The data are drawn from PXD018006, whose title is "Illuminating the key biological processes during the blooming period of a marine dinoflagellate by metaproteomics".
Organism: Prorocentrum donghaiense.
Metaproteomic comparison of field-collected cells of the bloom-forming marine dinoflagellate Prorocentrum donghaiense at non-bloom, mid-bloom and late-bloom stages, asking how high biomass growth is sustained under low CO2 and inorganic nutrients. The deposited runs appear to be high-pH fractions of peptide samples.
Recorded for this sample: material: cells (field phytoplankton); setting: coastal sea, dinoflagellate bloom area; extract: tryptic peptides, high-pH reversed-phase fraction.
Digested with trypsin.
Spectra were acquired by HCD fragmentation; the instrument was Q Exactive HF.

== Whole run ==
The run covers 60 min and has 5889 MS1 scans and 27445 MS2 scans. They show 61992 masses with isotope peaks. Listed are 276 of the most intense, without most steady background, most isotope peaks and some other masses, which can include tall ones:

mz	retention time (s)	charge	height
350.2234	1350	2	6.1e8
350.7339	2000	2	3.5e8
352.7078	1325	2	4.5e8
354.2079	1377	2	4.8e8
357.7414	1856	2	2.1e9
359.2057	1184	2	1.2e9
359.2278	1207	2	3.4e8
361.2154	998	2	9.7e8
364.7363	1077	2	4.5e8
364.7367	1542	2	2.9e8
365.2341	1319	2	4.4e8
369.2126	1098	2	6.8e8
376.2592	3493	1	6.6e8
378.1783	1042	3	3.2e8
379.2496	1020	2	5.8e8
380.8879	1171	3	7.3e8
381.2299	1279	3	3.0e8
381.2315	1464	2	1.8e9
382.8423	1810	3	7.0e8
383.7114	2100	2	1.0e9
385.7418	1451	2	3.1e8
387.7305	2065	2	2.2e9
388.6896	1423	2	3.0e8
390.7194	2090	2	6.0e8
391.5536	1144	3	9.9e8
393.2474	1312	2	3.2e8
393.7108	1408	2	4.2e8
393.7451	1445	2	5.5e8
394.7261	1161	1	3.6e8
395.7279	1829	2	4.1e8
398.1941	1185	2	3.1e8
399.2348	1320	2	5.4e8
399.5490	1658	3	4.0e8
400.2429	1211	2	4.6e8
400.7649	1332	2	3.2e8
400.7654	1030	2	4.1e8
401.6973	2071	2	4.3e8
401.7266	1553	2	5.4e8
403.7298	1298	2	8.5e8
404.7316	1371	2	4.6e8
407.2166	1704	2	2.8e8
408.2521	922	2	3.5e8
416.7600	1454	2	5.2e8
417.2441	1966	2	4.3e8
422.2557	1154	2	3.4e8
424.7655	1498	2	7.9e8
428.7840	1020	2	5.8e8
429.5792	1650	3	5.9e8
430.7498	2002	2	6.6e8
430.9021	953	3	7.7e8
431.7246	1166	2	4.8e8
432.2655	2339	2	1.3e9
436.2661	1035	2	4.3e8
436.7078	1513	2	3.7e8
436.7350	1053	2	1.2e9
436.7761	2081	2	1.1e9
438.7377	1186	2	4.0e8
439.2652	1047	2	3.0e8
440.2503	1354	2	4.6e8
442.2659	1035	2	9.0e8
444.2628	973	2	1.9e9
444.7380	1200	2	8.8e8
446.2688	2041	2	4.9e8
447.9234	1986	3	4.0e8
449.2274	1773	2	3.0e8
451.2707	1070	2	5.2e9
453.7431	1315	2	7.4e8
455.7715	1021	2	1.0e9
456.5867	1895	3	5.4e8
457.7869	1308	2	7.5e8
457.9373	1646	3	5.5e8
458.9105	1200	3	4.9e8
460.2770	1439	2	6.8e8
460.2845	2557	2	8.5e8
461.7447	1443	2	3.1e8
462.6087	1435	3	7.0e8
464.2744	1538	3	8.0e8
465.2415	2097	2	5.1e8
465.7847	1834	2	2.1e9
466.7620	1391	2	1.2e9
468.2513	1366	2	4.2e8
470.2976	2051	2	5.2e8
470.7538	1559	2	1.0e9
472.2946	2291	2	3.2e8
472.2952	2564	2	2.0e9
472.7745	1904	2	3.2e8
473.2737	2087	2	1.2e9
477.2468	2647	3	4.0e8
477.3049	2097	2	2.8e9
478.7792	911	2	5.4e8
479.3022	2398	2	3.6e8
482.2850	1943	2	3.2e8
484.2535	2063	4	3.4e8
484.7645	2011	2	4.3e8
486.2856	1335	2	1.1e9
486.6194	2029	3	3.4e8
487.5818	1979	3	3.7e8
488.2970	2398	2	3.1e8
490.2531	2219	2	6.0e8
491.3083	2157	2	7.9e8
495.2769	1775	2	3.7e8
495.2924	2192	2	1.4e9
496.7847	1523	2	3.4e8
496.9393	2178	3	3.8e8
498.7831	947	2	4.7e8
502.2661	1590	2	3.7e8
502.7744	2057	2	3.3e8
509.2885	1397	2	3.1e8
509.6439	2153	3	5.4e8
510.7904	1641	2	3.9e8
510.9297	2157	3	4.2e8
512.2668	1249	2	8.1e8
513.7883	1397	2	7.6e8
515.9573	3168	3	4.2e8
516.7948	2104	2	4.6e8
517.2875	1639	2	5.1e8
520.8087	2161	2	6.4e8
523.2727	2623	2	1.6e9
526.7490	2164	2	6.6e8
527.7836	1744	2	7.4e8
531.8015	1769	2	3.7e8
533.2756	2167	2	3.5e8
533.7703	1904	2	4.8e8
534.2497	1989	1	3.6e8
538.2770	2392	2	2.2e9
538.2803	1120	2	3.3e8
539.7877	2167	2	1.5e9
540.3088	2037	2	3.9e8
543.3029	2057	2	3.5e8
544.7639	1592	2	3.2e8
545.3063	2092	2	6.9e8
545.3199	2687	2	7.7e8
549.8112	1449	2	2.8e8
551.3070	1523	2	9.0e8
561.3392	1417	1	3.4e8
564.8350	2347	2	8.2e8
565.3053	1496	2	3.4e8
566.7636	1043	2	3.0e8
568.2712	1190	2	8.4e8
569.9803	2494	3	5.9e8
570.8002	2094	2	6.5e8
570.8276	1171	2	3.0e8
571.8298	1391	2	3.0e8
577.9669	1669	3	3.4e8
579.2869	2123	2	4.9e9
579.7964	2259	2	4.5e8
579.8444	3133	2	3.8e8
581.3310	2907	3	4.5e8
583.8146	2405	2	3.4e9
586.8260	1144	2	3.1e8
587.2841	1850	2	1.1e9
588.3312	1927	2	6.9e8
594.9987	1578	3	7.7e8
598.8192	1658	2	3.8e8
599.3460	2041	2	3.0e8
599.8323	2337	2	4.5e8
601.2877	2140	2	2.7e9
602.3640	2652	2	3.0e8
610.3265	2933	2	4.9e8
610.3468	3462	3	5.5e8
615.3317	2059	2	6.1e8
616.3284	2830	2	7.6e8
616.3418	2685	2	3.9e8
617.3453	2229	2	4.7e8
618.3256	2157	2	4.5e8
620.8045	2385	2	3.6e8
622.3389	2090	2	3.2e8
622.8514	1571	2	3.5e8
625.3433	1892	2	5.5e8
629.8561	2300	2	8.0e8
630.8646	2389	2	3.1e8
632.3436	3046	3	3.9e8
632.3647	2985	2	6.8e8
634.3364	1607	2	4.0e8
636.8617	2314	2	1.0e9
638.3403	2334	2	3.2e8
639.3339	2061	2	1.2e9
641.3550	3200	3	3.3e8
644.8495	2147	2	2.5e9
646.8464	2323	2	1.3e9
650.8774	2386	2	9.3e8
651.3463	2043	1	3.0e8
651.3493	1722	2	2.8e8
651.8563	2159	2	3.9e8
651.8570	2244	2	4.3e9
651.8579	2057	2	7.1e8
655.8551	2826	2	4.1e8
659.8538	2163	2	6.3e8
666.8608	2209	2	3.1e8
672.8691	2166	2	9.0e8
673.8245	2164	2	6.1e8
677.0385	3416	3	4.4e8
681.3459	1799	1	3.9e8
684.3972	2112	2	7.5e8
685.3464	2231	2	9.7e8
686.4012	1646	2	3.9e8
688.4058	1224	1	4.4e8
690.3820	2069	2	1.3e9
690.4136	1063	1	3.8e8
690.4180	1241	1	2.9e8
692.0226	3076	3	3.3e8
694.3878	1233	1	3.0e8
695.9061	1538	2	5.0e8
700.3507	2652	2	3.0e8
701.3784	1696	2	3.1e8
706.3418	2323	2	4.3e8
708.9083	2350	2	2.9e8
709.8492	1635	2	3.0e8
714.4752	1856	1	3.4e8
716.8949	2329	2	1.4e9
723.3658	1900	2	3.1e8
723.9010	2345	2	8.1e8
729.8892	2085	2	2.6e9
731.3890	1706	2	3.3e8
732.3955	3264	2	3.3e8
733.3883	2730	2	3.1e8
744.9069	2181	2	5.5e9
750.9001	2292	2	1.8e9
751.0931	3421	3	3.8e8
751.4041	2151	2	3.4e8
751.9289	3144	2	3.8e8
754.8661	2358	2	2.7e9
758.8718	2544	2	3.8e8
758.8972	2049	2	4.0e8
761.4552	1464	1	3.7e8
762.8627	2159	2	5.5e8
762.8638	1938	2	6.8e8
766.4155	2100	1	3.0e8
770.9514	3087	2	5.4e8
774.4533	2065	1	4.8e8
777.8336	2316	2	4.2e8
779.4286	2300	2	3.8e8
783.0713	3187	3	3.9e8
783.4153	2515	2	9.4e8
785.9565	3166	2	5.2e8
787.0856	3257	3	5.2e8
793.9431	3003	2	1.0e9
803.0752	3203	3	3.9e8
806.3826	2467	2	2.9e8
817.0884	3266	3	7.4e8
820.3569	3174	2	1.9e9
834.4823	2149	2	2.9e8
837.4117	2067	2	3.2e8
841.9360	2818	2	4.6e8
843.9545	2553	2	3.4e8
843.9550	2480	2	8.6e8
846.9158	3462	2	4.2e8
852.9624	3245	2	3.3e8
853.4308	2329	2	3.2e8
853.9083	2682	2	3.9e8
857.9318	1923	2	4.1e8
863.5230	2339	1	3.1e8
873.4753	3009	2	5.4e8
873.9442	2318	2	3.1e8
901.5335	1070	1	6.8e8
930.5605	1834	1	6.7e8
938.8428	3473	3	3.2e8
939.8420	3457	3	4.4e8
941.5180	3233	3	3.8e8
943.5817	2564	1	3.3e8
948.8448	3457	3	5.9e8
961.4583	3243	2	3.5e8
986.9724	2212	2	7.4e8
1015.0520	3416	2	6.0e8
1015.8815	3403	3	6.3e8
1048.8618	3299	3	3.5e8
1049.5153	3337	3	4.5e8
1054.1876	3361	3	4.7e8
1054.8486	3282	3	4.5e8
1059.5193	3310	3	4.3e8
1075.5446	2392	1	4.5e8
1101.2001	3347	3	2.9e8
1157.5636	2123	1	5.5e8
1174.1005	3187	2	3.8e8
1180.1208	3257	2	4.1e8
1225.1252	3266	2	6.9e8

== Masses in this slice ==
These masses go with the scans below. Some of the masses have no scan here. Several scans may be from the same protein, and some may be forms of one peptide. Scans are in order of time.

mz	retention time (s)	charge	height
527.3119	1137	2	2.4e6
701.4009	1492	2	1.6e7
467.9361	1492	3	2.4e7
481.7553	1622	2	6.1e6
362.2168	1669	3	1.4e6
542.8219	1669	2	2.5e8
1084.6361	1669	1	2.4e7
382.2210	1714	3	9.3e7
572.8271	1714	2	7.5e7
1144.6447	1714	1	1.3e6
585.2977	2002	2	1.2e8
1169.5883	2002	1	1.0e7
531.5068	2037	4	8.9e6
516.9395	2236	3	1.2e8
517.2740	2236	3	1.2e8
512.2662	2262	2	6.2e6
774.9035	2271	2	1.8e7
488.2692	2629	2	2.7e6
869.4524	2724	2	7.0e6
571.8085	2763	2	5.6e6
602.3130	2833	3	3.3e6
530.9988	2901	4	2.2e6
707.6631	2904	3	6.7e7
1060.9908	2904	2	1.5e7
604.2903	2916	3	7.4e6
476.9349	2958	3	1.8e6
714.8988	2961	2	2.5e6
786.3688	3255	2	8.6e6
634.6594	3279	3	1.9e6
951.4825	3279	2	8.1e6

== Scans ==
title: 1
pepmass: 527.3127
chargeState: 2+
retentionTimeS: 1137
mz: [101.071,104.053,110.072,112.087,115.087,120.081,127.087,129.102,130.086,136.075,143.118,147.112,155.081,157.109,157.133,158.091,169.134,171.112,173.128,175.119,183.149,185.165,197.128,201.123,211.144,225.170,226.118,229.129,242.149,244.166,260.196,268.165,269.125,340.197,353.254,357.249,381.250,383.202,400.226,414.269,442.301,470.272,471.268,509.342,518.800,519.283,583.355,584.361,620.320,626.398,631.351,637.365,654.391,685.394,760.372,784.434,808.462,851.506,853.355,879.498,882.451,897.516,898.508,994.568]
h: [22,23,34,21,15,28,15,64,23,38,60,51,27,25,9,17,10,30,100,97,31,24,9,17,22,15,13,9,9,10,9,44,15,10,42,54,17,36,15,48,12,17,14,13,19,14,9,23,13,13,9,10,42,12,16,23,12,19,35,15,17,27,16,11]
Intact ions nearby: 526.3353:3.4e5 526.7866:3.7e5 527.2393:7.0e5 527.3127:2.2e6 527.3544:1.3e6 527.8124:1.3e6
Assignments:
- 175.119: y1 +R
- 400.226: y4 +PGA
- 471.268: y5 +A
- 784.434: y8 +AEL
- 897.516: y9 +L
- 470.272: b4
- 583.355: b5 +L
- 654.391: b6 +A
- 808.462: b8 +PG
- 879.498: b9 +A
- 157.109: y1-H2O
- 158.091: y1-NH3
- 229.129: y2-NH3
- 383.202: y4-NH3
- 637.365: b6-NH3
- 626.398: a6
- 851.506: a9
- 518.800: precursor-NH3++
- 226.118: APG internal
- 112.087: immonium R-NH3
Top hit: RLAELAPGAR, probability 0.99
Source protein: U3 small nucleolar RNA-associated protein 15 C-terminal domain-containing protein (PCOR1329_LOCUS68731, A0ABN9WMD3, Prorocentrum cordatum)

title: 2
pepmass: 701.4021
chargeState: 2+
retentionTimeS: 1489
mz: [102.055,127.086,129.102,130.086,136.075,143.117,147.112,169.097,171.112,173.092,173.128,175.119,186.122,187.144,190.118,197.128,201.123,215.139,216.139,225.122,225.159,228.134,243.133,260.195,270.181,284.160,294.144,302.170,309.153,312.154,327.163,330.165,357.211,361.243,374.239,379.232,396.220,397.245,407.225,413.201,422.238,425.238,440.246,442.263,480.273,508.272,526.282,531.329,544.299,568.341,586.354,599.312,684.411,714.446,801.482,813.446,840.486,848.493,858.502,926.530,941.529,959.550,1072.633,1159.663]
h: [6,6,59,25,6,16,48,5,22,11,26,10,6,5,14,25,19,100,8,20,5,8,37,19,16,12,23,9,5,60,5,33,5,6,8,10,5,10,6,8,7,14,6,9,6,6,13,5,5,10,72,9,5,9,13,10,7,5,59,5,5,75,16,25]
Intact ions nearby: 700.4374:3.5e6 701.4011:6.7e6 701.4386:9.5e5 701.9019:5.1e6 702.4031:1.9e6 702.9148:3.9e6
Assignments:
- 147.112: y1 +K
- 260.195: y2 +I
- 361.243: y3 +T
- 586.354: y6 +PGA
- 714.446: y7 +K
- 801.482: y8 +S
- 858.502: y9 +G
- 959.550: y10 +T
- 480.273: y10++
- 1072.633: y11 +L
- 1159.663: y12 +S
- 243.133: b2 +EL
- 330.165: b3 +S
- 544.299: b5 +LT
- 129.102: y1-H2O
- 130.086: y1-NH3
- 568.341: y6-H2O
- 840.486: y9-H2O
- 225.122: b2-H2O
- 312.154: b3-H2O
- 425.238: b4-H2O
- 526.282: b5-H2O
- 102.055: a1
- 215.139: a2
- 302.170: a3
- 173.092: AT internal
- 173.128: LS-CO internal
- 201.123: LS internal
- 327.163: PGAT internal
- 440.246: PGATI internal
- 216.139: a2 M+1
Top hit: ELSLTGSKPGATIK, probability 0.99
Source protein: a variant or close relative of Phosphoribulokinase (PCOR1329_LOCUS57374, A0ABN9VHB7, Prorocentrum cordatum)

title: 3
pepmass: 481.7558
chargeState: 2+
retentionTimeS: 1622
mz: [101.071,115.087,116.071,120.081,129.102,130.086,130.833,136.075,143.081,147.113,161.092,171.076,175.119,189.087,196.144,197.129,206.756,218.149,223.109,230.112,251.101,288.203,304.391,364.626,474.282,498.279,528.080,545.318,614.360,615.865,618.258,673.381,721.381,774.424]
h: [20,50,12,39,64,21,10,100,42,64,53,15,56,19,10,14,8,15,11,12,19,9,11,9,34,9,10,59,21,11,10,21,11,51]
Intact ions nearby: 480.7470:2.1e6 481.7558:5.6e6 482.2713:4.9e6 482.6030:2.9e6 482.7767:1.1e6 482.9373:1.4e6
Assignments:
- 175.119: y1 +R
- 288.203: y2 +L
- 474.282: y3 +W
- 545.318: y4 +A
- 673.381: y5 +Q
- 774.424: y6 +T
- 189.087: b2 +TS
- 171.076: b2-H2O
- 161.092: a2
- 101.071: immonium Q
Top hit: TSTQAWLR, probability 0.99
Source protein: Uncharacterized protein (PCOR1329_LOCUS35239, A0ABN9T3N9, Prorocentrum cordatum)

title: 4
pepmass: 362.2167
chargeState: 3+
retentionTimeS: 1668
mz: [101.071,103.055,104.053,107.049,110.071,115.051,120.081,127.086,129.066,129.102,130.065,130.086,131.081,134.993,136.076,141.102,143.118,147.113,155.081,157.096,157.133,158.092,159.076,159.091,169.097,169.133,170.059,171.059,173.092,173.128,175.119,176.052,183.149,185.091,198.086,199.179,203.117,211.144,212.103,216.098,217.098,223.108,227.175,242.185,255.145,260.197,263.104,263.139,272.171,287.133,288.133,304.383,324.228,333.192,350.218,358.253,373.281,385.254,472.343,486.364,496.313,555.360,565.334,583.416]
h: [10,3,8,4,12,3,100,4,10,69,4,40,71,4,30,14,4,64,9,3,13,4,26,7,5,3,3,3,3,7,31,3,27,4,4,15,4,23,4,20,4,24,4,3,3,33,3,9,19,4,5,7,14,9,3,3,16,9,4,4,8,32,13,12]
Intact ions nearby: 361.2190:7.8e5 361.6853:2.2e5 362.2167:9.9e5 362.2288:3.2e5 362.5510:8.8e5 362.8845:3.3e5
Assignments:
- 147.113: y1 +K
- 260.197: y2 +L
- 373.281: y3 +I
- 486.364: y4 +I
- 583.416: y5 +P
- 159.076: b2 +SA
- 216.098: b3 +G
- 287.133: b4 +A
- 129.102: y1-H2O
- 130.086: y1-NH3
- 242.185: y2-H2O
- 198.086: b3-H2O
- 131.081: a2
- 324.228: PII internal
Top hit: SAGATNPIILK, probability 0.99
Source protein: Uncharacterized protein (PCOR1329_LOCUS76296, A0ABN9XFL0, Prorocentrum cordatum)

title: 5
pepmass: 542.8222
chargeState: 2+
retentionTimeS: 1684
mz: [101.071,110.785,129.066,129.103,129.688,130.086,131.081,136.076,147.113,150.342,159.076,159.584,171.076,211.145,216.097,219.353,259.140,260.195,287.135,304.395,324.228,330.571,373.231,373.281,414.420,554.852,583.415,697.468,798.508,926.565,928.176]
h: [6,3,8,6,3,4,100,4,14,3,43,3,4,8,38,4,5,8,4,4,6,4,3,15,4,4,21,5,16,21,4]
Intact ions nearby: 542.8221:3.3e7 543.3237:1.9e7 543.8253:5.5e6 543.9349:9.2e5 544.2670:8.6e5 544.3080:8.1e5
Same neutral mass as scan 4, at another charge and at about the same time. Shared peaks include that scan's b2, b3, b4, y1, y2, y3 and y5.
Assignments:
- 147.113: y1 +K
- 260.195: y2 +L
- 373.281: y3 +I
- 583.415: y5 +PI
- 798.508: y7 +TN
- 926.565: y9 +GA
- 159.076: b2 +SA
- 216.097: b3 +G
- 287.135: b4 +A
- 129.103: y1-H2O
- 130.086: y1-NH3
- 131.081: a2
- 259.140: a4
- 101.071: AG-CO internal
- 129.066: AG internal
- 211.145: PI internal
- 324.228: PII internal
Top hit: SAGATNPIILK, probability 0.99
Source protein: Uncharacterized protein (PCOR1329_LOCUS76296, A0ABN9XFL0, Prorocentrum cordatum)

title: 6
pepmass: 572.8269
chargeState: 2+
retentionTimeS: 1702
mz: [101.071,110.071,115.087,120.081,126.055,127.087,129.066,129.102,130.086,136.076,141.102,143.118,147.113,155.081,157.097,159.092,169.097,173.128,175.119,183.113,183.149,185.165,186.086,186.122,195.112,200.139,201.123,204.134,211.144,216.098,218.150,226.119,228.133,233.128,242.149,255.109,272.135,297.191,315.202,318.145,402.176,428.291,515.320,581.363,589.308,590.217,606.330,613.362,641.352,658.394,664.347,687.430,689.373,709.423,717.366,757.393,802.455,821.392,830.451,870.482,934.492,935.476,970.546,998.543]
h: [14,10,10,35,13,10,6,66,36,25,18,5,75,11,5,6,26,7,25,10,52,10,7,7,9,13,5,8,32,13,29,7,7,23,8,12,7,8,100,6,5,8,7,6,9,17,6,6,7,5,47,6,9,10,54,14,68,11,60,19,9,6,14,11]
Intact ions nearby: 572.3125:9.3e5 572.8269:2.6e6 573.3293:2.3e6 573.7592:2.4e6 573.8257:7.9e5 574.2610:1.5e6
Assignments:
- 147.113: y1 +K
- 218.150: y2 +A
- 315.202: y3 +P
- 613.362: y6 +GQL
- 272.135: b2 +DR
- 589.308: b5 +FLG
- 717.366: b6 +Q
- 830.451: b7 +L
- 998.543: b9 +PA
- 129.102: y1-H2O
- 130.086: y1-NH3
- 200.139: y2-H2O
- 201.123: y2-NH3
- 297.191: y3-H2O
- 709.423: y7-NH3
- 255.109: b2-NH3
- 402.176: b3-NH3
- 689.373: a6
- 802.455: a7
- 970.546: a9
- 101.071: immonium Q
- 120.081: immonium F
Top hit: DRFLGQLPAK, probability 0.99
Source protein: Uncharacterized protein (PCOR1329_LOCUS77310, A0ABN9XJA6, Prorocentrum cordatum)

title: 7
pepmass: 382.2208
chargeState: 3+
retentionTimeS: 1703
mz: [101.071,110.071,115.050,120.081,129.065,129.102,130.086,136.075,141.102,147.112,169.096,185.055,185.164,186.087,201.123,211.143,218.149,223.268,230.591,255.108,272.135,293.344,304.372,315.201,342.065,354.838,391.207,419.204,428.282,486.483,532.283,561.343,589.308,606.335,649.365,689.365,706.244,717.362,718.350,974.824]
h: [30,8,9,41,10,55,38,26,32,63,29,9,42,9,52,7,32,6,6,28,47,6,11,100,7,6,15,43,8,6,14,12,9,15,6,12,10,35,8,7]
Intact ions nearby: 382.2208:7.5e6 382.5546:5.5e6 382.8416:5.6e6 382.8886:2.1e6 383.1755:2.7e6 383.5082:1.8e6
The same neutral mass as scan 6, at another charge and at about the same time. Recurring here: scan 6's b2, b5, b6, y1, y2 and y3.
Assignments:
- 147.112: y1 +K
- 218.149: y2 +A
- 315.201: y3 +P
- 428.282: y4 +L
- 272.135: b2 +DR
- 419.204: b3 +F
- 532.283: b4 +L
- 589.308: b5 +G
- 717.362: b6 +Q
- 129.102: y1-H2O
- 130.086: y1-NH3
- 201.123: y2-NH3
- 255.108: b2-NH3
- 391.207: a3
- 689.365: a6
- 141.102: PA-CO internal
- 169.096: PA internal
- 186.087: GQ internal
- 211.143: LP internal
- 101.071: immonium Q
- 120.081: immonium F
Top hit: DRFLGQLPAK, probability 0.99
Source protein: Uncharacterized protein (PCOR1329_LOCUS77310, A0ABN9XJA6, Prorocentrum cordatum)

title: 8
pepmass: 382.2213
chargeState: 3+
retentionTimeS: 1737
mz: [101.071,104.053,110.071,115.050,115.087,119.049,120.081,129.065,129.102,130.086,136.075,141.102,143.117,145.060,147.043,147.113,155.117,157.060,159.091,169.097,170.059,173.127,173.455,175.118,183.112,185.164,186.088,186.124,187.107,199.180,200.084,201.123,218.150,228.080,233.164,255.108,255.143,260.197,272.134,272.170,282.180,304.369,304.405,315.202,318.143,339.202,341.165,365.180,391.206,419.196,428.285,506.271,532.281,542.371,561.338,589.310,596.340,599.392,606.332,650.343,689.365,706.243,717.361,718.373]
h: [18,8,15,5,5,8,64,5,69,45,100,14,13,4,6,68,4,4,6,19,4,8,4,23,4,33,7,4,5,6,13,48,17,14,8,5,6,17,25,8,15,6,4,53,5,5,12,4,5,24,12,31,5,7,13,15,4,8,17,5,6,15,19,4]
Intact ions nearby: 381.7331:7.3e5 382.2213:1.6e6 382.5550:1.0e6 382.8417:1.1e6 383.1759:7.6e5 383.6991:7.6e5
The same precursor as scan 7. The peaks in common include that scan's b3, b4, b5, b6, y1, y2, y3 and y4.
Assignments:
- 147.113: y1 +K
- 218.150: y2 +A
- 315.202: y3 +P
- 428.285: y4 +L
- 272.134: b2 +DR
- 419.196: b3 +F
- 532.281: b4 +L
- 589.310: b5 +G
- 717.361: b6 +Q
- 129.102: y1-H2O
- 130.086: y1-NH3
- 201.123: y2-NH3
- 596.340: y6-NH3
- 255.108: b2-NH3
- 391.206: a3
- 282.180: LPA internal
- 339.202: QLP internal
- 101.071: immonium Q
- 120.081: immonium F
Top hit: DRFLGQLPAK, probability 0.99
Source protein: Uncharacterized protein (PCOR1329_LOCUS77310, A0ABN9XJA6, Prorocentrum cordatum)

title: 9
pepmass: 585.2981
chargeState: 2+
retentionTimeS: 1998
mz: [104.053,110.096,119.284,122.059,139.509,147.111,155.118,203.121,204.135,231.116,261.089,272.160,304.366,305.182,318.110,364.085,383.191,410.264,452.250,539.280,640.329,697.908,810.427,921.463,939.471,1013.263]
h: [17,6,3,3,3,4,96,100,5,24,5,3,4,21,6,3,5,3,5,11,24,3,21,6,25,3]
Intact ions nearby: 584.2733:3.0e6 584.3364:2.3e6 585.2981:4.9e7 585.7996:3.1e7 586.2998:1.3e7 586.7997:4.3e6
Assignments:
- 147.111: y1 +K
- 204.135: y2 +G
- 305.182: y3 +T
- 452.250: y4 +F
- 539.280: y5 +S
- 640.329: y6 +T
- 810.427: y8 +GI
- 939.471: y9 +E
- 231.116: b2 +VM
- 921.463: y9-H2O
- 203.121: a2
- 261.089: ME internal
- 272.160: GIT internal
- 318.110: MEG internal
- 104.053: immonium M
Top hit: VMEGITSFTGK, probability 0.99
Source protein: Uncharacterized protein (PCOR1329_LOCUS76296, A0ABN9XFL0, Prorocentrum cordatum)

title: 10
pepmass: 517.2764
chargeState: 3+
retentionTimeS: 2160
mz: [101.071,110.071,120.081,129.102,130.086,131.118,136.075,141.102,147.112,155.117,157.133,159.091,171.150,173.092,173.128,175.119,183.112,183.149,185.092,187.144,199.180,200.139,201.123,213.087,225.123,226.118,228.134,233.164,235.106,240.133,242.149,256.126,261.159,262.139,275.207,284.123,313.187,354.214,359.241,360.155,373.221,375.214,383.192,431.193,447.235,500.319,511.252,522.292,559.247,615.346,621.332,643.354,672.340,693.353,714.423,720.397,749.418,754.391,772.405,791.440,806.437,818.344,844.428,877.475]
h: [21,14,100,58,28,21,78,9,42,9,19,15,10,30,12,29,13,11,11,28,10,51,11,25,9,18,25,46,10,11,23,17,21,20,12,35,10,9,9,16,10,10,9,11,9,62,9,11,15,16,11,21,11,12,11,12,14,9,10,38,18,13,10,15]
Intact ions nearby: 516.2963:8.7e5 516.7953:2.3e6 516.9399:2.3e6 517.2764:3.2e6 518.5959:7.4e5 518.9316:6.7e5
Assignments:
- 147.112: y1 +K
- 275.207: y2 +K
- 500.319: y4 +PQ
- 615.346: y5 +D
- 714.423: y6 +V
- 877.475: y7 +Y
- 672.340: b6
- 129.102: y1-H2O
- 130.086: y1-NH3
- 242.149: y4-NH3++
- 693.353: b12-NH3++
- 183.149: a2
- 354.214: PQK internal
- 360.155: PDF internal
- 431.193: PDFA internal
- 559.247: PDFAQ internal
- 101.071: immonium Q
- 120.081: immonium F
- 136.075: immonium Y
Top hit: LPDFAQYVDPQKK with an M+1 precursor, probability 0.99
Source protein: a variant or close relative of Phosphoribulokinase (PCOR1329_LOCUS57374, A0ABN9VHB7, Prorocentrum cordatum)

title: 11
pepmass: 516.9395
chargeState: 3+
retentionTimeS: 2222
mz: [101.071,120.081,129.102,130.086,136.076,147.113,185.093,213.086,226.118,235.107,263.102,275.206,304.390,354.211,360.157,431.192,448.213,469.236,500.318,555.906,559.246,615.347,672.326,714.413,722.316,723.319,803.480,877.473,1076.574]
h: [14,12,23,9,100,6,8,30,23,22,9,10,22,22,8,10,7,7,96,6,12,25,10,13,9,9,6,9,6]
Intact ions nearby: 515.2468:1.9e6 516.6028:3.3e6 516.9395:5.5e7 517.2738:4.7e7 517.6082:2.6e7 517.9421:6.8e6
Assignments:
- 147.113: y1 +K
- 275.206: y2 +K
- 500.318: y4 +PQ
- 615.347: y5 +D
- 714.413: y6 +V
- 877.473: y7 +Y
- 1076.574: y9 +AQ
- 672.326: b6
- 129.102: y1-H2O
- 130.086: y1-NH3
- 185.093: PD-CO internal
- 213.086: PD internal
- 226.118: PQ internal
- 235.107: DF-CO internal
- 263.102: DF internal
- 354.211: PQK internal
- 360.157: PDF internal
- 431.192: PDFA internal
- 469.236: DPQK internal
- 559.246: PDFAQ internal
- 722.316: PDFAQY internal
- 101.071: immonium Q
- 120.081: immonium F
- 136.076: immonium Y
Top hit: LPDFAQYVDPQKK, probability 0.99
Source protein: a variant or close relative of Phosphoribulokinase (PCOR1329_LOCUS57374, A0ABN9VHB7, Prorocentrum cordatum)

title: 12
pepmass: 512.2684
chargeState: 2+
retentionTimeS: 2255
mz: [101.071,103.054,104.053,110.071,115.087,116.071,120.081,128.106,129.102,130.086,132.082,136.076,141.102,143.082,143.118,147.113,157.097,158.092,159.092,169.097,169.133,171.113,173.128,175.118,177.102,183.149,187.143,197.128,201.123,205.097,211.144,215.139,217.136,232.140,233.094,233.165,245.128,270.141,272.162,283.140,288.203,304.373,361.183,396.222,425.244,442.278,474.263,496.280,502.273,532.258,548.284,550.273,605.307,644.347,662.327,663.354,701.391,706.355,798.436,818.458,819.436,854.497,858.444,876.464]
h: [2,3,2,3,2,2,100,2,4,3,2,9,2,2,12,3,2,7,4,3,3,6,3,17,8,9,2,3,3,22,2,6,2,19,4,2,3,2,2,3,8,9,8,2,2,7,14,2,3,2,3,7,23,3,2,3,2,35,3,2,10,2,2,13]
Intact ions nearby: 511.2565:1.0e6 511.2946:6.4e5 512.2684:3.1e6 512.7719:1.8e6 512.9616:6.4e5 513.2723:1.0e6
Assignments:
- 175.118: y1 +R
- 232.140: y2 +G
- 361.183: y3 +E
- 474.263: y4 +I
- 605.307: y5 +M
- 706.355: y6 +T
- 819.436: y7 +L
- 876.464: y8 +G
- 205.097: b2 +FG
- 550.273: b5 +LTM
- 663.354: b6 +I
- 158.092: y1-NH3
- 858.444: y8-H2O
- 532.258: b5-H2O
- 177.102: a2
- 143.118: GL-CO internal
- 171.113: GL internal
- 187.143: LT-CO internal
- 197.128: LT-H2O internal
- 215.139: LT internal
- 233.094: TM internal
- 272.162: GLT internal
- 104.053: immonium M
- 120.081: immonium F
Top hit: FGLTMIEGR, probability 0.99
Source protein: S1 motif domain-containing protein (PCOR1329_LOCUS15456, A0ABN9QXA7, Prorocentrum cordatum)

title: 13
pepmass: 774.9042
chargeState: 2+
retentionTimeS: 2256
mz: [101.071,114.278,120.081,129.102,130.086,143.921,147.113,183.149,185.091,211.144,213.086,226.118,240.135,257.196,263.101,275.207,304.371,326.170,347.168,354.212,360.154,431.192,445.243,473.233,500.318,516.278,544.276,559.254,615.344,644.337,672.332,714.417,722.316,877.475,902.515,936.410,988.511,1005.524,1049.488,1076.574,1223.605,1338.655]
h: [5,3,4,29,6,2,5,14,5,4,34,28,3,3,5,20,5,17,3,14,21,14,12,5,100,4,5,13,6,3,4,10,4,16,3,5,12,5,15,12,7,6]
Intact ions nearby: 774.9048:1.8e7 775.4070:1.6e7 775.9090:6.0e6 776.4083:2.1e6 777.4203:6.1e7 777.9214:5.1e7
The same neutral mass as scan 11, at another charge. Shared peaks include that scan's b6, y1, y2, y4, y5, y6, y7 and y9.
Assignments:
- 147.113: y1 +K
- 275.207: y2 +K
- 500.318: y4 +PQ
- 615.344: y5 +D
- 714.417: y6 +V
- 877.475: y7 +Y
- 1005.524: y8 +Q
- 1076.574: y9 +A
- 1338.655: y11 +DF
- 211.144: b2 +LP
- 326.170: b3 +D
- 473.233: b4 +F
- 544.276: b5 +A
- 672.332: b6 +Q
- 1049.488: b9 +YVD
- 129.102: y1-H2O
- 130.086: y1-NH3
- 257.196: y2-H2O
- 988.511: y8-NH3
- 183.149: a2
- 445.243: a4
- 516.278: a5
- 644.337: a6
- 185.091: PD-CO internal
- 213.086: PD internal
- 226.118: PQ internal
- 263.101: DF internal
- 347.168: FAQ internal
- 354.212: PQK internal
- 360.154: PDF internal
- 431.192: PDFA internal
- 722.316: PDFAQY internal
- 101.071: immonium Q
- 120.081: immonium F
Top hit: LPDFAQYVDPQKK, probability 0.99
Source protein: a variant or close relative of Phosphoribulokinase (PCOR1329_LOCUS57374, A0ABN9VHB7, Prorocentrum cordatum)

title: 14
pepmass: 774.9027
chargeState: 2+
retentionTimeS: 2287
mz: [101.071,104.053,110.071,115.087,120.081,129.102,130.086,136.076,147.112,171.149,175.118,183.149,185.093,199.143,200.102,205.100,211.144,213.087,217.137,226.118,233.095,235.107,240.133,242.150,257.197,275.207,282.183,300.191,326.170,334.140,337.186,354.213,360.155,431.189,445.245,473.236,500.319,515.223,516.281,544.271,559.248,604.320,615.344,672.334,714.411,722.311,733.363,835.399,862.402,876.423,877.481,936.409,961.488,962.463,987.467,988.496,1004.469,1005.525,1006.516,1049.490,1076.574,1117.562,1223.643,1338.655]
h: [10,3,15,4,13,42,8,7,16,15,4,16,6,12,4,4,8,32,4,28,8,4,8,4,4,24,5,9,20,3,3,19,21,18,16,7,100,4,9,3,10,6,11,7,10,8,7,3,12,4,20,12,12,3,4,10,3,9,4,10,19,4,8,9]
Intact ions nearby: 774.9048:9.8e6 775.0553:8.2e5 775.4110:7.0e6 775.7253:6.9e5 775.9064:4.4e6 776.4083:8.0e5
The same precursor as scan 13. The peaks in common include that scan's y2, y4, y5, y6, y7, y8, y9 and y11.
Assignments:
- 147.112: y1 +K
- 275.207: y2 +K
- 500.319: y4 +PQ
- 615.344: y5 +D
- 714.411: y6 +V
- 877.481: y7 +Y
- 1005.525: y8 +Q
- 1076.574: y9 +A
- 1223.643: y10 +F
- 1338.655: y11 +D
- 211.144: b2 +LP
- 326.170: b3 +D
- 473.236: b4 +F
- 544.271: b5 +A
- 672.334: b6 +Q
- 835.399: b7 +Y
- 1049.490: b9 +VD
- 129.102: y1-H2O
- 130.086: y1-NH3
- 257.197: y2-H2O
- 988.496: y8-NH3
- 183.149: a2
- 445.245: a4
- 516.281: a5
- 185.093: PD-CO internal
- 200.102: AQ internal
- 213.087: PD internal
- 226.118: PQ internal
- 334.140: DFA internal
- 354.213: PQK internal
- 360.155: PDF internal
- 431.189: PDFA internal
- 559.248: PDFAQ internal
- 722.311: PDFAQY internal
- 101.071: immonium Q
- 120.081: immonium F
- 136.076: immonium Y
Top hit: LPDFAQYVDPQKK, probability 0.99
Source protein: a variant or close relative of Phosphoribulokinase (PCOR1329_LOCUS57374, A0ABN9VHB7, Prorocentrum cordatum)

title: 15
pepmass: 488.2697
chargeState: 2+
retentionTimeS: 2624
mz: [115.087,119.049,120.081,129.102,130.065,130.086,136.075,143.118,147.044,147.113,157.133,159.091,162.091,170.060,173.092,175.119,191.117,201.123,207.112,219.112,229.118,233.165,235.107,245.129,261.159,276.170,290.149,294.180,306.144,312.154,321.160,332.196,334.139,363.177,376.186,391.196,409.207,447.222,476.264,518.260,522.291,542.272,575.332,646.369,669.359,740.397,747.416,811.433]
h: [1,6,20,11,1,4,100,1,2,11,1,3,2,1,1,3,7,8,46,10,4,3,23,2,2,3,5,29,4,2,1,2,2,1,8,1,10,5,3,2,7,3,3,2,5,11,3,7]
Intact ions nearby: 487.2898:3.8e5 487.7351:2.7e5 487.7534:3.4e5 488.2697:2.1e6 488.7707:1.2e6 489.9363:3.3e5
Assignments:
- 175.119: y1 +R
- 363.177: y3 +MG
- 476.264: y4 +L
- 575.332: y5 +V
- 646.369: y6 +A
- 747.416: y7 +T
- 229.118: b2 +DI
- 312.154: b3-H2O
- 201.123: a2
Top hit: DITAVLMGR, probability 0.90
Source protein: Kinesin motor domain-containing protein (PCOR1329_LOCUS41289, A0ABN9TQD7, Prorocentrum cordatum)

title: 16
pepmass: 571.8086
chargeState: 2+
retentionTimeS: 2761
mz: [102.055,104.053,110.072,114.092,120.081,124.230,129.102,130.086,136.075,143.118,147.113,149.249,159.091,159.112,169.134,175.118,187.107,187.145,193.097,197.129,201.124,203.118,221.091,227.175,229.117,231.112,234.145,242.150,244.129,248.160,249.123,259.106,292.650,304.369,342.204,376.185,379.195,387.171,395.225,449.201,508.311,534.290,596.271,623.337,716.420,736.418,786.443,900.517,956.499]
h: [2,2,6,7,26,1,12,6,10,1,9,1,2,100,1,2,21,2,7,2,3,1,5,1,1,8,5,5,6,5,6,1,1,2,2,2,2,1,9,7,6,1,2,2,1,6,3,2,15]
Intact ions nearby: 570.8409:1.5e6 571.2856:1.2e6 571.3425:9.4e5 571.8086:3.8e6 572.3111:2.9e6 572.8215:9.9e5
Assignments:
- 147.113: y1 +K
- 248.160: y2 +T
- 395.225: y3 +F
- 508.311: y4 +I
- 623.337: y5 +D
- 736.418: y6 +L
- 956.499: y8 +GY
- 187.107: b2 +SV
- 244.129: b3 +G
- 129.102: y1-H2O
- 130.086: y1-NH3
- 159.112: a2
- 193.097: GY-CO internal
- 201.124: LD-CO internal
- 221.091: GY internal
- 229.117: LD internal
- 231.112: FT-H2O internal
- 249.123: FT internal
- 342.204: LDI internal
- 376.185: DIF internal
- 449.201: GYLD internal
- 120.081: immonium F
- 136.075: immonium Y
Top hit: SVGYLDIFTK, probability 0.99
Source protein: Uncharacterized protein (PCOR1329_LOCUS45112, A0ABN9U4E1, Prorocentrum cordatum)

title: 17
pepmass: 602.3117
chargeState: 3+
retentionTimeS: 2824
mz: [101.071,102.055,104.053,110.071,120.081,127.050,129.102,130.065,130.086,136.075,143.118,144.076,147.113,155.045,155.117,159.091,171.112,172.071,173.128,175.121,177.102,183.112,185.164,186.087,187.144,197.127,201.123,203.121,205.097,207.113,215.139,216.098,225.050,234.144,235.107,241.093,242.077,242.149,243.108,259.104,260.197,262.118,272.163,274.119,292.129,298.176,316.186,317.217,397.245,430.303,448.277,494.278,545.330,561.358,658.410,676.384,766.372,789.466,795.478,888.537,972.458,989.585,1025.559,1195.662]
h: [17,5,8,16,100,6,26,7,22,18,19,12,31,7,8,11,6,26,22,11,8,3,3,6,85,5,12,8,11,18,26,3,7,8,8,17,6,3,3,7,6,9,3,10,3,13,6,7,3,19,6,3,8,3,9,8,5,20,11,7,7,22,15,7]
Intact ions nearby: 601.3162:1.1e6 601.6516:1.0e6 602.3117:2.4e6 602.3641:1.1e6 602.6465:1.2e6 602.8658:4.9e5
Assignments:
- 147.113: y1 +K
- 260.197: y2 +I
- 317.217: y3 +G
- 430.303: y4 +L
- 545.330: y5 +D
- 658.410: y6 +I
- 795.478: y7 +H
- 1025.559: y9 +TE
- 1195.662: y11 +GI
- 172.071: b2 +NG
- 259.104: b3 +S
- 129.102: y1-H2O
- 130.086: y1-NH3
- 155.045: b2-NH3
- 241.093: b3-H2O
- 242.077: b3-NH3
- 144.076: a2
- 262.118: GFG internal
- 274.119: GSF-H2O internal
- 292.129: GSF internal
- 102.055: immonium E
- 110.071: immonium H
- 120.081: immonium F
Top hit: NGSFGFGITEHIDLGIK, probability 0.99
Source protein: 50S ribosomal protein L5, chloroplastic (PCOR1329_LOCUS45512, A0ABN9U5U9, Prorocentrum cordatum)
Probably mixed in: TLTVIDITLSK/2 at m/z 602.36, with b2 215.139, y2 234.144, b3 316.186, y4 448.277, y5 561.358, y6 676.384, y7 789.466, y8 888.537, y9 989.585

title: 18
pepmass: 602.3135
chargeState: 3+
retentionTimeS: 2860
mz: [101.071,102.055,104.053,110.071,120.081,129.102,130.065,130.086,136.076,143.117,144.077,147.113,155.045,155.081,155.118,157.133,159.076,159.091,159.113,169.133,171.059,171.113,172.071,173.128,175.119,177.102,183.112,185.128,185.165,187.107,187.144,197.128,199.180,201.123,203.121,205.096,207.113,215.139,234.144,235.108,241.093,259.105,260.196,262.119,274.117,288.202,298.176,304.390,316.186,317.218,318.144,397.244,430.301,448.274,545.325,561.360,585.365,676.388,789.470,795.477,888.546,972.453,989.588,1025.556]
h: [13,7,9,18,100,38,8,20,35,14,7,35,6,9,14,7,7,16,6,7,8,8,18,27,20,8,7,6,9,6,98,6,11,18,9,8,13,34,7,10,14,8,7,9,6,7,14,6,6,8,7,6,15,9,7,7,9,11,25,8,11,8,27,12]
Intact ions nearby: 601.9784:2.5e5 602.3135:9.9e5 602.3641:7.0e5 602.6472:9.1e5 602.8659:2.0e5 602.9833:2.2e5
The same precursor as scan 17. The peaks in common include scan 17's b3, y1, y2, y3, y4, y5, y7 and y9.
Assignments:
- 147.113: y1 +K
- 260.196: y2 +I
- 317.218: y3 +G
- 159.113: y3++
- 430.301: y4 +L
- 545.325: y5 +D
- 795.477: y7 +HI
- 1025.556: y9 +TE
- 172.071: b2 +NG
- 259.105: b3 +S
- 129.102: y1-H2O
- 130.086: y1-NH3
- 155.045: b2-NH3
- 241.093: b3-H2O
- 144.077: a2
- 262.119: GFG internal
- 102.055: immonium E
- 110.071: immonium H
- 120.081: immonium F
Top hit: NGSFGFGITEHIDLGIK, probability 0.99
Source protein: 50S ribosomal protein L5, chloroplastic (PCOR1329_LOCUS45512, A0ABN9U5U9, Prorocentrum cordatum)

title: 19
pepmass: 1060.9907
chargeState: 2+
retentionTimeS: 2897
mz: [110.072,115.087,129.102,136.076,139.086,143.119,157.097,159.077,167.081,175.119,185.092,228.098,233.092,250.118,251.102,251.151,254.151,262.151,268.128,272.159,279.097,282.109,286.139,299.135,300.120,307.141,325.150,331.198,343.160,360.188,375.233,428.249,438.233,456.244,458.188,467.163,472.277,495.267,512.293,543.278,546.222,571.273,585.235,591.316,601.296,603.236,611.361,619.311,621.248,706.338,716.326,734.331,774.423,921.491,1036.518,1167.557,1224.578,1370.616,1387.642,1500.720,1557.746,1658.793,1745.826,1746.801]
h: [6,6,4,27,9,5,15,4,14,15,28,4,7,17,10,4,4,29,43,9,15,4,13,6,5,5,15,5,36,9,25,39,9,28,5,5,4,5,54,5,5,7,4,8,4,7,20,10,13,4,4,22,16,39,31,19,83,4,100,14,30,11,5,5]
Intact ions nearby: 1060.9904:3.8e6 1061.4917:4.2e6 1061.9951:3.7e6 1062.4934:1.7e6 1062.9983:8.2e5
Assignments:
- 175.119: y1 +R
- 262.151: y2 +S
- 375.233: y3 +L
- 512.293: y4 +H
- 611.361: y5 +V
- 774.423: y6 +Y
- 921.491: y7 +F
- 1036.518: y8 +D
- 1167.557: y9 +M
- 1224.578: y10 +G
- 1387.642: y11 +Y
- 1500.720: y12 +I
- 1557.746: y13 +G
- 1658.793: y14 +T
- 1745.826: y15 +S
- 279.097: b2 +YD
- 621.248: b6
- 734.331: b7 +I
- 495.267: y4-NH3
- 1370.616: y11-NH3
- 546.222: b5-H2O
- 603.236: b6-H2O
- 716.326: b7-H2O
- 251.102: a2
- 706.338: a7
- 157.097: PS-CO internal
- 159.077: TG internal
- 167.081: PS-H2O internal
- 185.092: PS internal
- 251.151: HL internal
- 254.151: TGI-H2O internal
- 268.128: PST-H2O internal
- 272.159: TGI internal
- 282.109: DPS-H2O internal
- 286.139: PST internal
- 300.120: DPS internal
- 343.160: PSTG internal
- 456.244: PSTGI internal
- 619.311: PSTGIY internal
- 110.072: immonium H
- 136.076: immonium Y
Top hit: YDPSTGIYGMDFYVHLSR, probability 0.99
Source protein: 50S ribosomal protein L5, chloroplastic (PCOR1329_LOCUS45512, A0ABN9U5U9, Prorocentrum cordatum)

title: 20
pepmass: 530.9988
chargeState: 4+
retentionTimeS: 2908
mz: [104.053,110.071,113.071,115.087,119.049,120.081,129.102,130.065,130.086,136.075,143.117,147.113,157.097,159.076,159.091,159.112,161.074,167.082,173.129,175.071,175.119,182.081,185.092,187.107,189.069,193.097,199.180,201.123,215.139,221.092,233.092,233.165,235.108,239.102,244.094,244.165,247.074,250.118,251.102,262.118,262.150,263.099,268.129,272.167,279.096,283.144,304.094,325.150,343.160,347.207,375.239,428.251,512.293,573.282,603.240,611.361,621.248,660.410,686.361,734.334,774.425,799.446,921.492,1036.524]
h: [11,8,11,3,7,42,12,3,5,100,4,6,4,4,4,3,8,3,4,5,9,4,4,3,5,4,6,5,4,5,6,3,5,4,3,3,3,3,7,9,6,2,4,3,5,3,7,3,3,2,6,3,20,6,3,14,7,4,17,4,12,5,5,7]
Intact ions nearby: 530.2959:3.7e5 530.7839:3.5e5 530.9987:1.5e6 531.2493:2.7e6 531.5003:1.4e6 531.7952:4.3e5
Same neutral mass as scan 19, at another charge and at about the same time. Shared peaks include scan 19's y1, y2, y3, y4, y5, y6, y7 and y8.
Assignments:
- 175.119: y1 +R
- 262.150: y2 +S
- 375.239: y3 +L
- 512.293: y4 +H
- 611.361: y5 +V
- 774.425: y6 +Y
- 921.492: y7 +F
- 1036.524: y8 +D
- 279.096: b2 +YD
- 621.248: b6
- 734.334: b7 +I
- 603.240: b6-H2O
- 251.102: a2
- 157.097: PS-CO internal
- 159.076: TG internal
- 161.074: GM-CO internal
- 167.082: PS-H2O internal
- 173.129: LS-CO internal
- 185.092: PS internal
- 189.069: GM internal
- 193.097: YG-CO internal
- 201.123: LS internal
- 221.092: YG internal
- 247.074: MD internal
- 304.094: GMD internal
- 343.160: PSTG internal
- 104.053: immonium M
- 110.071: immonium H
- 120.081: immonium F
- 136.075: immonium Y
Top hit: YDPSTGIYGMDFYVHLSR, probability 0.99
Source protein: 50S ribosomal protein L5, chloroplastic (PCOR1329_LOCUS45512, A0ABN9U5U9, Prorocentrum cordatum)

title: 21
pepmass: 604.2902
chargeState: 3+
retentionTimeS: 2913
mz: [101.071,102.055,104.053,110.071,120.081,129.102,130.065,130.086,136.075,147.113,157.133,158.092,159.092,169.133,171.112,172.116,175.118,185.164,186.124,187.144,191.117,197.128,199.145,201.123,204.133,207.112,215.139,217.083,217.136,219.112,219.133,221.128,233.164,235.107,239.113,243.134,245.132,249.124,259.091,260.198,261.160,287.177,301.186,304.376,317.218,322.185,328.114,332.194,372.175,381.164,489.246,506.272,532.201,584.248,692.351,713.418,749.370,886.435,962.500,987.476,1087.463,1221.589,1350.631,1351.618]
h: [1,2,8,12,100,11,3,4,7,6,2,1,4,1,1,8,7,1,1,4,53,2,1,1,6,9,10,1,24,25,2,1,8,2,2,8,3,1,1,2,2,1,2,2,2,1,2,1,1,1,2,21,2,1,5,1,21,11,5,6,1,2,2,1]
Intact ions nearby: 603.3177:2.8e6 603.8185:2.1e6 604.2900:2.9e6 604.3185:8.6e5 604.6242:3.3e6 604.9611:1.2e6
Assignments:
- 175.118: y1 +R
- 322.185: y2 +F
- 506.272: y4 +PS
- 692.351: y5 +W
- 749.370: y6 +G
- 886.435: y7 +H
- 987.476: y8 +T
- 1221.589: y10 +SF
- 1350.631: y11 +E
- 219.112: b2 +AF
- 332.194: b3 +L
- 158.092: y1-NH3
- 489.246: y4-NH3
- 191.117: a2
- 207.112: SF-CO internal
- 215.139: LE-CO internal
- 217.083: ES internal
- 221.128: FT-CO internal
- 233.164: FL-CO internal
- 235.107: SF internal
- 239.113: TH internal
- 243.134: LE internal
- 249.124: FT internal
- 259.091: EE internal
- 261.160: FL internal
- 372.175: LEE internal
- 381.164: HGW internal
- 102.055: immonium E
- 110.071: immonium H
- 120.081: immonium F
- 159.092: immonium W
Top hit: AFLEESFTHGWPSFR, probability 0.99
Source protein: Peptide-methionine (R)-S-oxide reductase (PCOR1329_LOCUS83200, A0ABN9Y7E1, Prorocentrum cordatum)

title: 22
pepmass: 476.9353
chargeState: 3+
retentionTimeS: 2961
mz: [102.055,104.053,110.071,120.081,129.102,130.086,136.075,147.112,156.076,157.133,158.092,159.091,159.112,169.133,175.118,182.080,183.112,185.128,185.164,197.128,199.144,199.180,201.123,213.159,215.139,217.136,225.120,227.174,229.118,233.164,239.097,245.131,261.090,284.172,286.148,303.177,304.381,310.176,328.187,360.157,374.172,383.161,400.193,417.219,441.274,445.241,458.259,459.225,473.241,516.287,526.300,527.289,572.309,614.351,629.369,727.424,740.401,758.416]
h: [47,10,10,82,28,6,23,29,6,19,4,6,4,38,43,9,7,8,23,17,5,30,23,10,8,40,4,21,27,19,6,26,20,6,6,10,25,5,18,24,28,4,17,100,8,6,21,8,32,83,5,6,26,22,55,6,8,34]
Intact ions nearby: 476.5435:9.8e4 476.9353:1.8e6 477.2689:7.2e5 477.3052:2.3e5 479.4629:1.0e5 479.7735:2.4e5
Assignments:
- 175.118: y1 +R
- 303.177: y2 +Q
- 417.219: y3 +N
- 516.287: y4 +V
- 629.369: y5 +L
- 758.416: y6 +E
- 245.131: b2 +LM
- 374.172: b3 +E
- 473.241: b4 +V
- 572.309: b5 +V
- 158.092: y1-NH3
- 286.148: y2-NH3
- 400.193: y3-NH3
- 740.401: y6-H2O
- 217.136: a2
- 185.164: LV-CO internal
- 199.144: VV internal
- 201.123: EV-CO internal
- 213.159: LV internal
- 229.118: EV internal
- 261.090: ME internal
- 310.176: EVV-H2O internal
- 328.187: EVV internal
- 360.157: MEV internal
- 459.225: MEVV internal
- 102.055: immonium E
- 104.053: immonium M
Top hit: LMEVVVELVNQR, probability 0.99
Source protein: Kinesin motor domain-containing protein (PCOR1329_LOCUS41289, A0ABN9TQD7, Prorocentrum cordatum)

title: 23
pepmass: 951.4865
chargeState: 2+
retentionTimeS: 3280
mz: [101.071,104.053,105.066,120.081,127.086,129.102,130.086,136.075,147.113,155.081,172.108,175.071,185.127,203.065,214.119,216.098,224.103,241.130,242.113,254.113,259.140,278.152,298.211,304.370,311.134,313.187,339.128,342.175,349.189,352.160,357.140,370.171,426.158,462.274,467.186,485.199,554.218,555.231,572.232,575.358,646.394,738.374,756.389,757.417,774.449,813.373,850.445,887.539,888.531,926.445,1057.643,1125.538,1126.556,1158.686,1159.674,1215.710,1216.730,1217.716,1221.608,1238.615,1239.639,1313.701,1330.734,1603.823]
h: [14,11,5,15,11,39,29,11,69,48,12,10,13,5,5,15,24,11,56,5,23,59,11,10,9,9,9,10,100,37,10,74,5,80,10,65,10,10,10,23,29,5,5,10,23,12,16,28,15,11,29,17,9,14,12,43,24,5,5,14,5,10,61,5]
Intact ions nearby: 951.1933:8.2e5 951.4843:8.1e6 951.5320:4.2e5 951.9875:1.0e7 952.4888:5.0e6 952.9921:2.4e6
Assignments:
- 147.113: y1 +K
- 278.152: y2 +M
- 349.189: y3 +A
- 462.274: y4 +I
- 575.358: y5 +I
- 646.394: y6 +A
- 774.449: y7 +Q
- 887.539: y8 +L
- 1057.643: y10 +GL
- 1158.686: y11 +T
- 1215.710: y12 +G
- 1330.734: y13 +N(+0.98)
- 850.445: y17++
- 203.065: b2 +DS
- 357.140: b4 +PG
- 572.232: b6 +SQ
- 129.102: y1-H2O
- 130.086: y1-NH3
- 757.417: y7-NH3
- 1313.701: y13-NH3
- 339.128: b4-H2O
- 426.158: b5-H2O
- 554.218: b6-H2O
- 175.071: a2
- 127.086: PG-CO internal
- 155.081: PG internal
- 185.127: AI internal
- 216.098: SQ internal
- 224.103: SPG-H2O internal
- 242.113: SPG internal
- 298.211: AII internal
- 313.187: LQA internal
- 370.171: PGSQ internal
- 485.199: PGSQN(+0.98) internal
- 101.071: immonium Q
- 104.053: immonium M
Top hit: DSPGSQN(+0.98)GTGLLQAIIAMK, probability 0.99
Source protein: Phosphoribulokinase (PCOR1329_LOCUS57374, A0ABN9VHB7, Prorocentrum cordatum)

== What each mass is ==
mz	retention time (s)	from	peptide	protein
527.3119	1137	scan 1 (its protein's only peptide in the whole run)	RLAELAPGAR	U3 small nucleolar RNA-associated protein 15 C-terminal domain-containing protein (A0ABN9WMD3) (rests on one peptide)
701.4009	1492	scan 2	ELSLTGSKPGATIK	a variant or close relative of Phosphoribulokinase (A0ABN9VHB7)
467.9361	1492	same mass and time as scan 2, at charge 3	ELSLTGSKPGATIK	a variant or close relative of Phosphoribulokinase (A0ABN9VHB7)
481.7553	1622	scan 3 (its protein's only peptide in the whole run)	TSTQAWLR	Uncharacterized protein (A0ABN9T3N9) (rests on one peptide)
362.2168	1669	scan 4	SAGATNPIILK	Uncharacterized protein (A0ABN9XFL0)
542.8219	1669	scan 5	SAGATNPIILK	Uncharacterized protein (A0ABN9XFL0)
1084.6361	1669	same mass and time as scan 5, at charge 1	SAGATNPIILK	Uncharacterized protein (A0ABN9XFL0)
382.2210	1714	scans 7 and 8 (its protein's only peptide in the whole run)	DRFLGQLPAK	Uncharacterized protein (A0ABN9XJA6) (rests on one peptide)
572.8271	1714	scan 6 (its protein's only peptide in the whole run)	DRFLGQLPAK	Uncharacterized protein (A0ABN9XJA6) (rests on one peptide)
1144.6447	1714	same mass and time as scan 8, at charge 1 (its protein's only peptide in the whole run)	DRFLGQLPAK	Uncharacterized protein (A0ABN9XJA6) (rests on one peptide)
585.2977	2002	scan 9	VMEGITSFTGK	Uncharacterized protein (A0ABN9XFL0)
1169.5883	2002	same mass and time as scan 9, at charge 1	VMEGITSFTGK	Uncharacterized protein (A0ABN9XFL0)
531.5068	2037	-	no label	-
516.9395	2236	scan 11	LPDFAQYVDPQKK	a variant or close relative of Phosphoribulokinase (A0ABN9VHB7)
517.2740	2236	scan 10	LPDFAQYVDPQKK with an M+1 precursor	a variant or close relative of Phosphoribulokinase (A0ABN9VHB7)
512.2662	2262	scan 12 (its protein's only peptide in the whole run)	FGLTMIEGR	S1 motif domain-containing protein (A0ABN9QXA7) (rests on one peptide)
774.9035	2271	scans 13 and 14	LPDFAQYVDPQKK	a variant or close relative of Phosphoribulokinase (A0ABN9VHB7)
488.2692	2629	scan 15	DITAVLMGR	Kinesin motor domain-containing protein (A0ABN9TQD7)
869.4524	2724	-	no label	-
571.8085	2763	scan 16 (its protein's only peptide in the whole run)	SVGYLDIFTK	Uncharacterized protein (A0ABN9U4E1) (rests on one peptide)
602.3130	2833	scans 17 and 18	NGSFGFGITEHIDLGIK	50S ribosomal protein L5, chloroplastic (A0ABN9U5U9)
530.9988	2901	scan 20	YDPSTGIYGMDFYVHLSR	50S ribosomal protein L5, chloroplastic (A0ABN9U5U9)
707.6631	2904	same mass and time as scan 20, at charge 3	YDPSTGIYGMDFYVHLSR	50S ribosomal protein L5, chloroplastic (A0ABN9U5U9)
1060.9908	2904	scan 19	YDPSTGIYGMDFYVHLSR	50S ribosomal protein L5, chloroplastic (A0ABN9U5U9)
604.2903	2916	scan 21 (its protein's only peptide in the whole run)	AFLEESFTHGWPSFR	Peptide-methionine (R)-S-oxide reductase (A0ABN9Y7E1) (rests on one peptide)
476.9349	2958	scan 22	LMEVVVELVNQR	Kinesin motor domain-containing protein (A0ABN9TQD7)
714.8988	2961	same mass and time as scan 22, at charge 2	LMEVVVELVNQR	Kinesin motor domain-containing protein (A0ABN9TQD7)
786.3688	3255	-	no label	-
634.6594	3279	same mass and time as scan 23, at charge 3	DSPGSQN(+0.98)GTGLLQAIIAMK	Phosphoribulokinase (A0ABN9VHB7)
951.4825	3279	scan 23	DSPGSQN(+0.98)GTGLLQAIIAMK	Phosphoribulokinase (A0ABN9VHB7)

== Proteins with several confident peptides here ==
- Scans 2, 10, 11, 13, 14 and 23: 3 peptides of Phosphoribulokinase (PCOR1329_LOCUS57374, A0ABN9VHB7, Prorocentrum cordatum) or of its close relatives.
- Scans 4, 5 and 9: 2 peptides of Uncharacterized protein (PCOR1329_LOCUS76296, A0ABN9XFL0, Prorocentrum cordatum). These scans cover residues 99-109 and 175-185 of its 212 residues.
- Scans 15 and 22: 2 peptides of Kinesin motor domain-containing protein (PCOR1329_LOCUS41289, A0ABN9TQD7, Prorocentrum cordatum). These scans cover residues 1683-1691 and 1747-1758 of its 1821 residues.
- Scans 17, 18, 19 and 20: 2 peptides of 50S ribosomal protein L5, chloroplastic (PCOR1329_LOCUS45512, A0ABN9U5U9, Prorocentrum cordatum). These scans cover residues 129-163 of its 204 residues.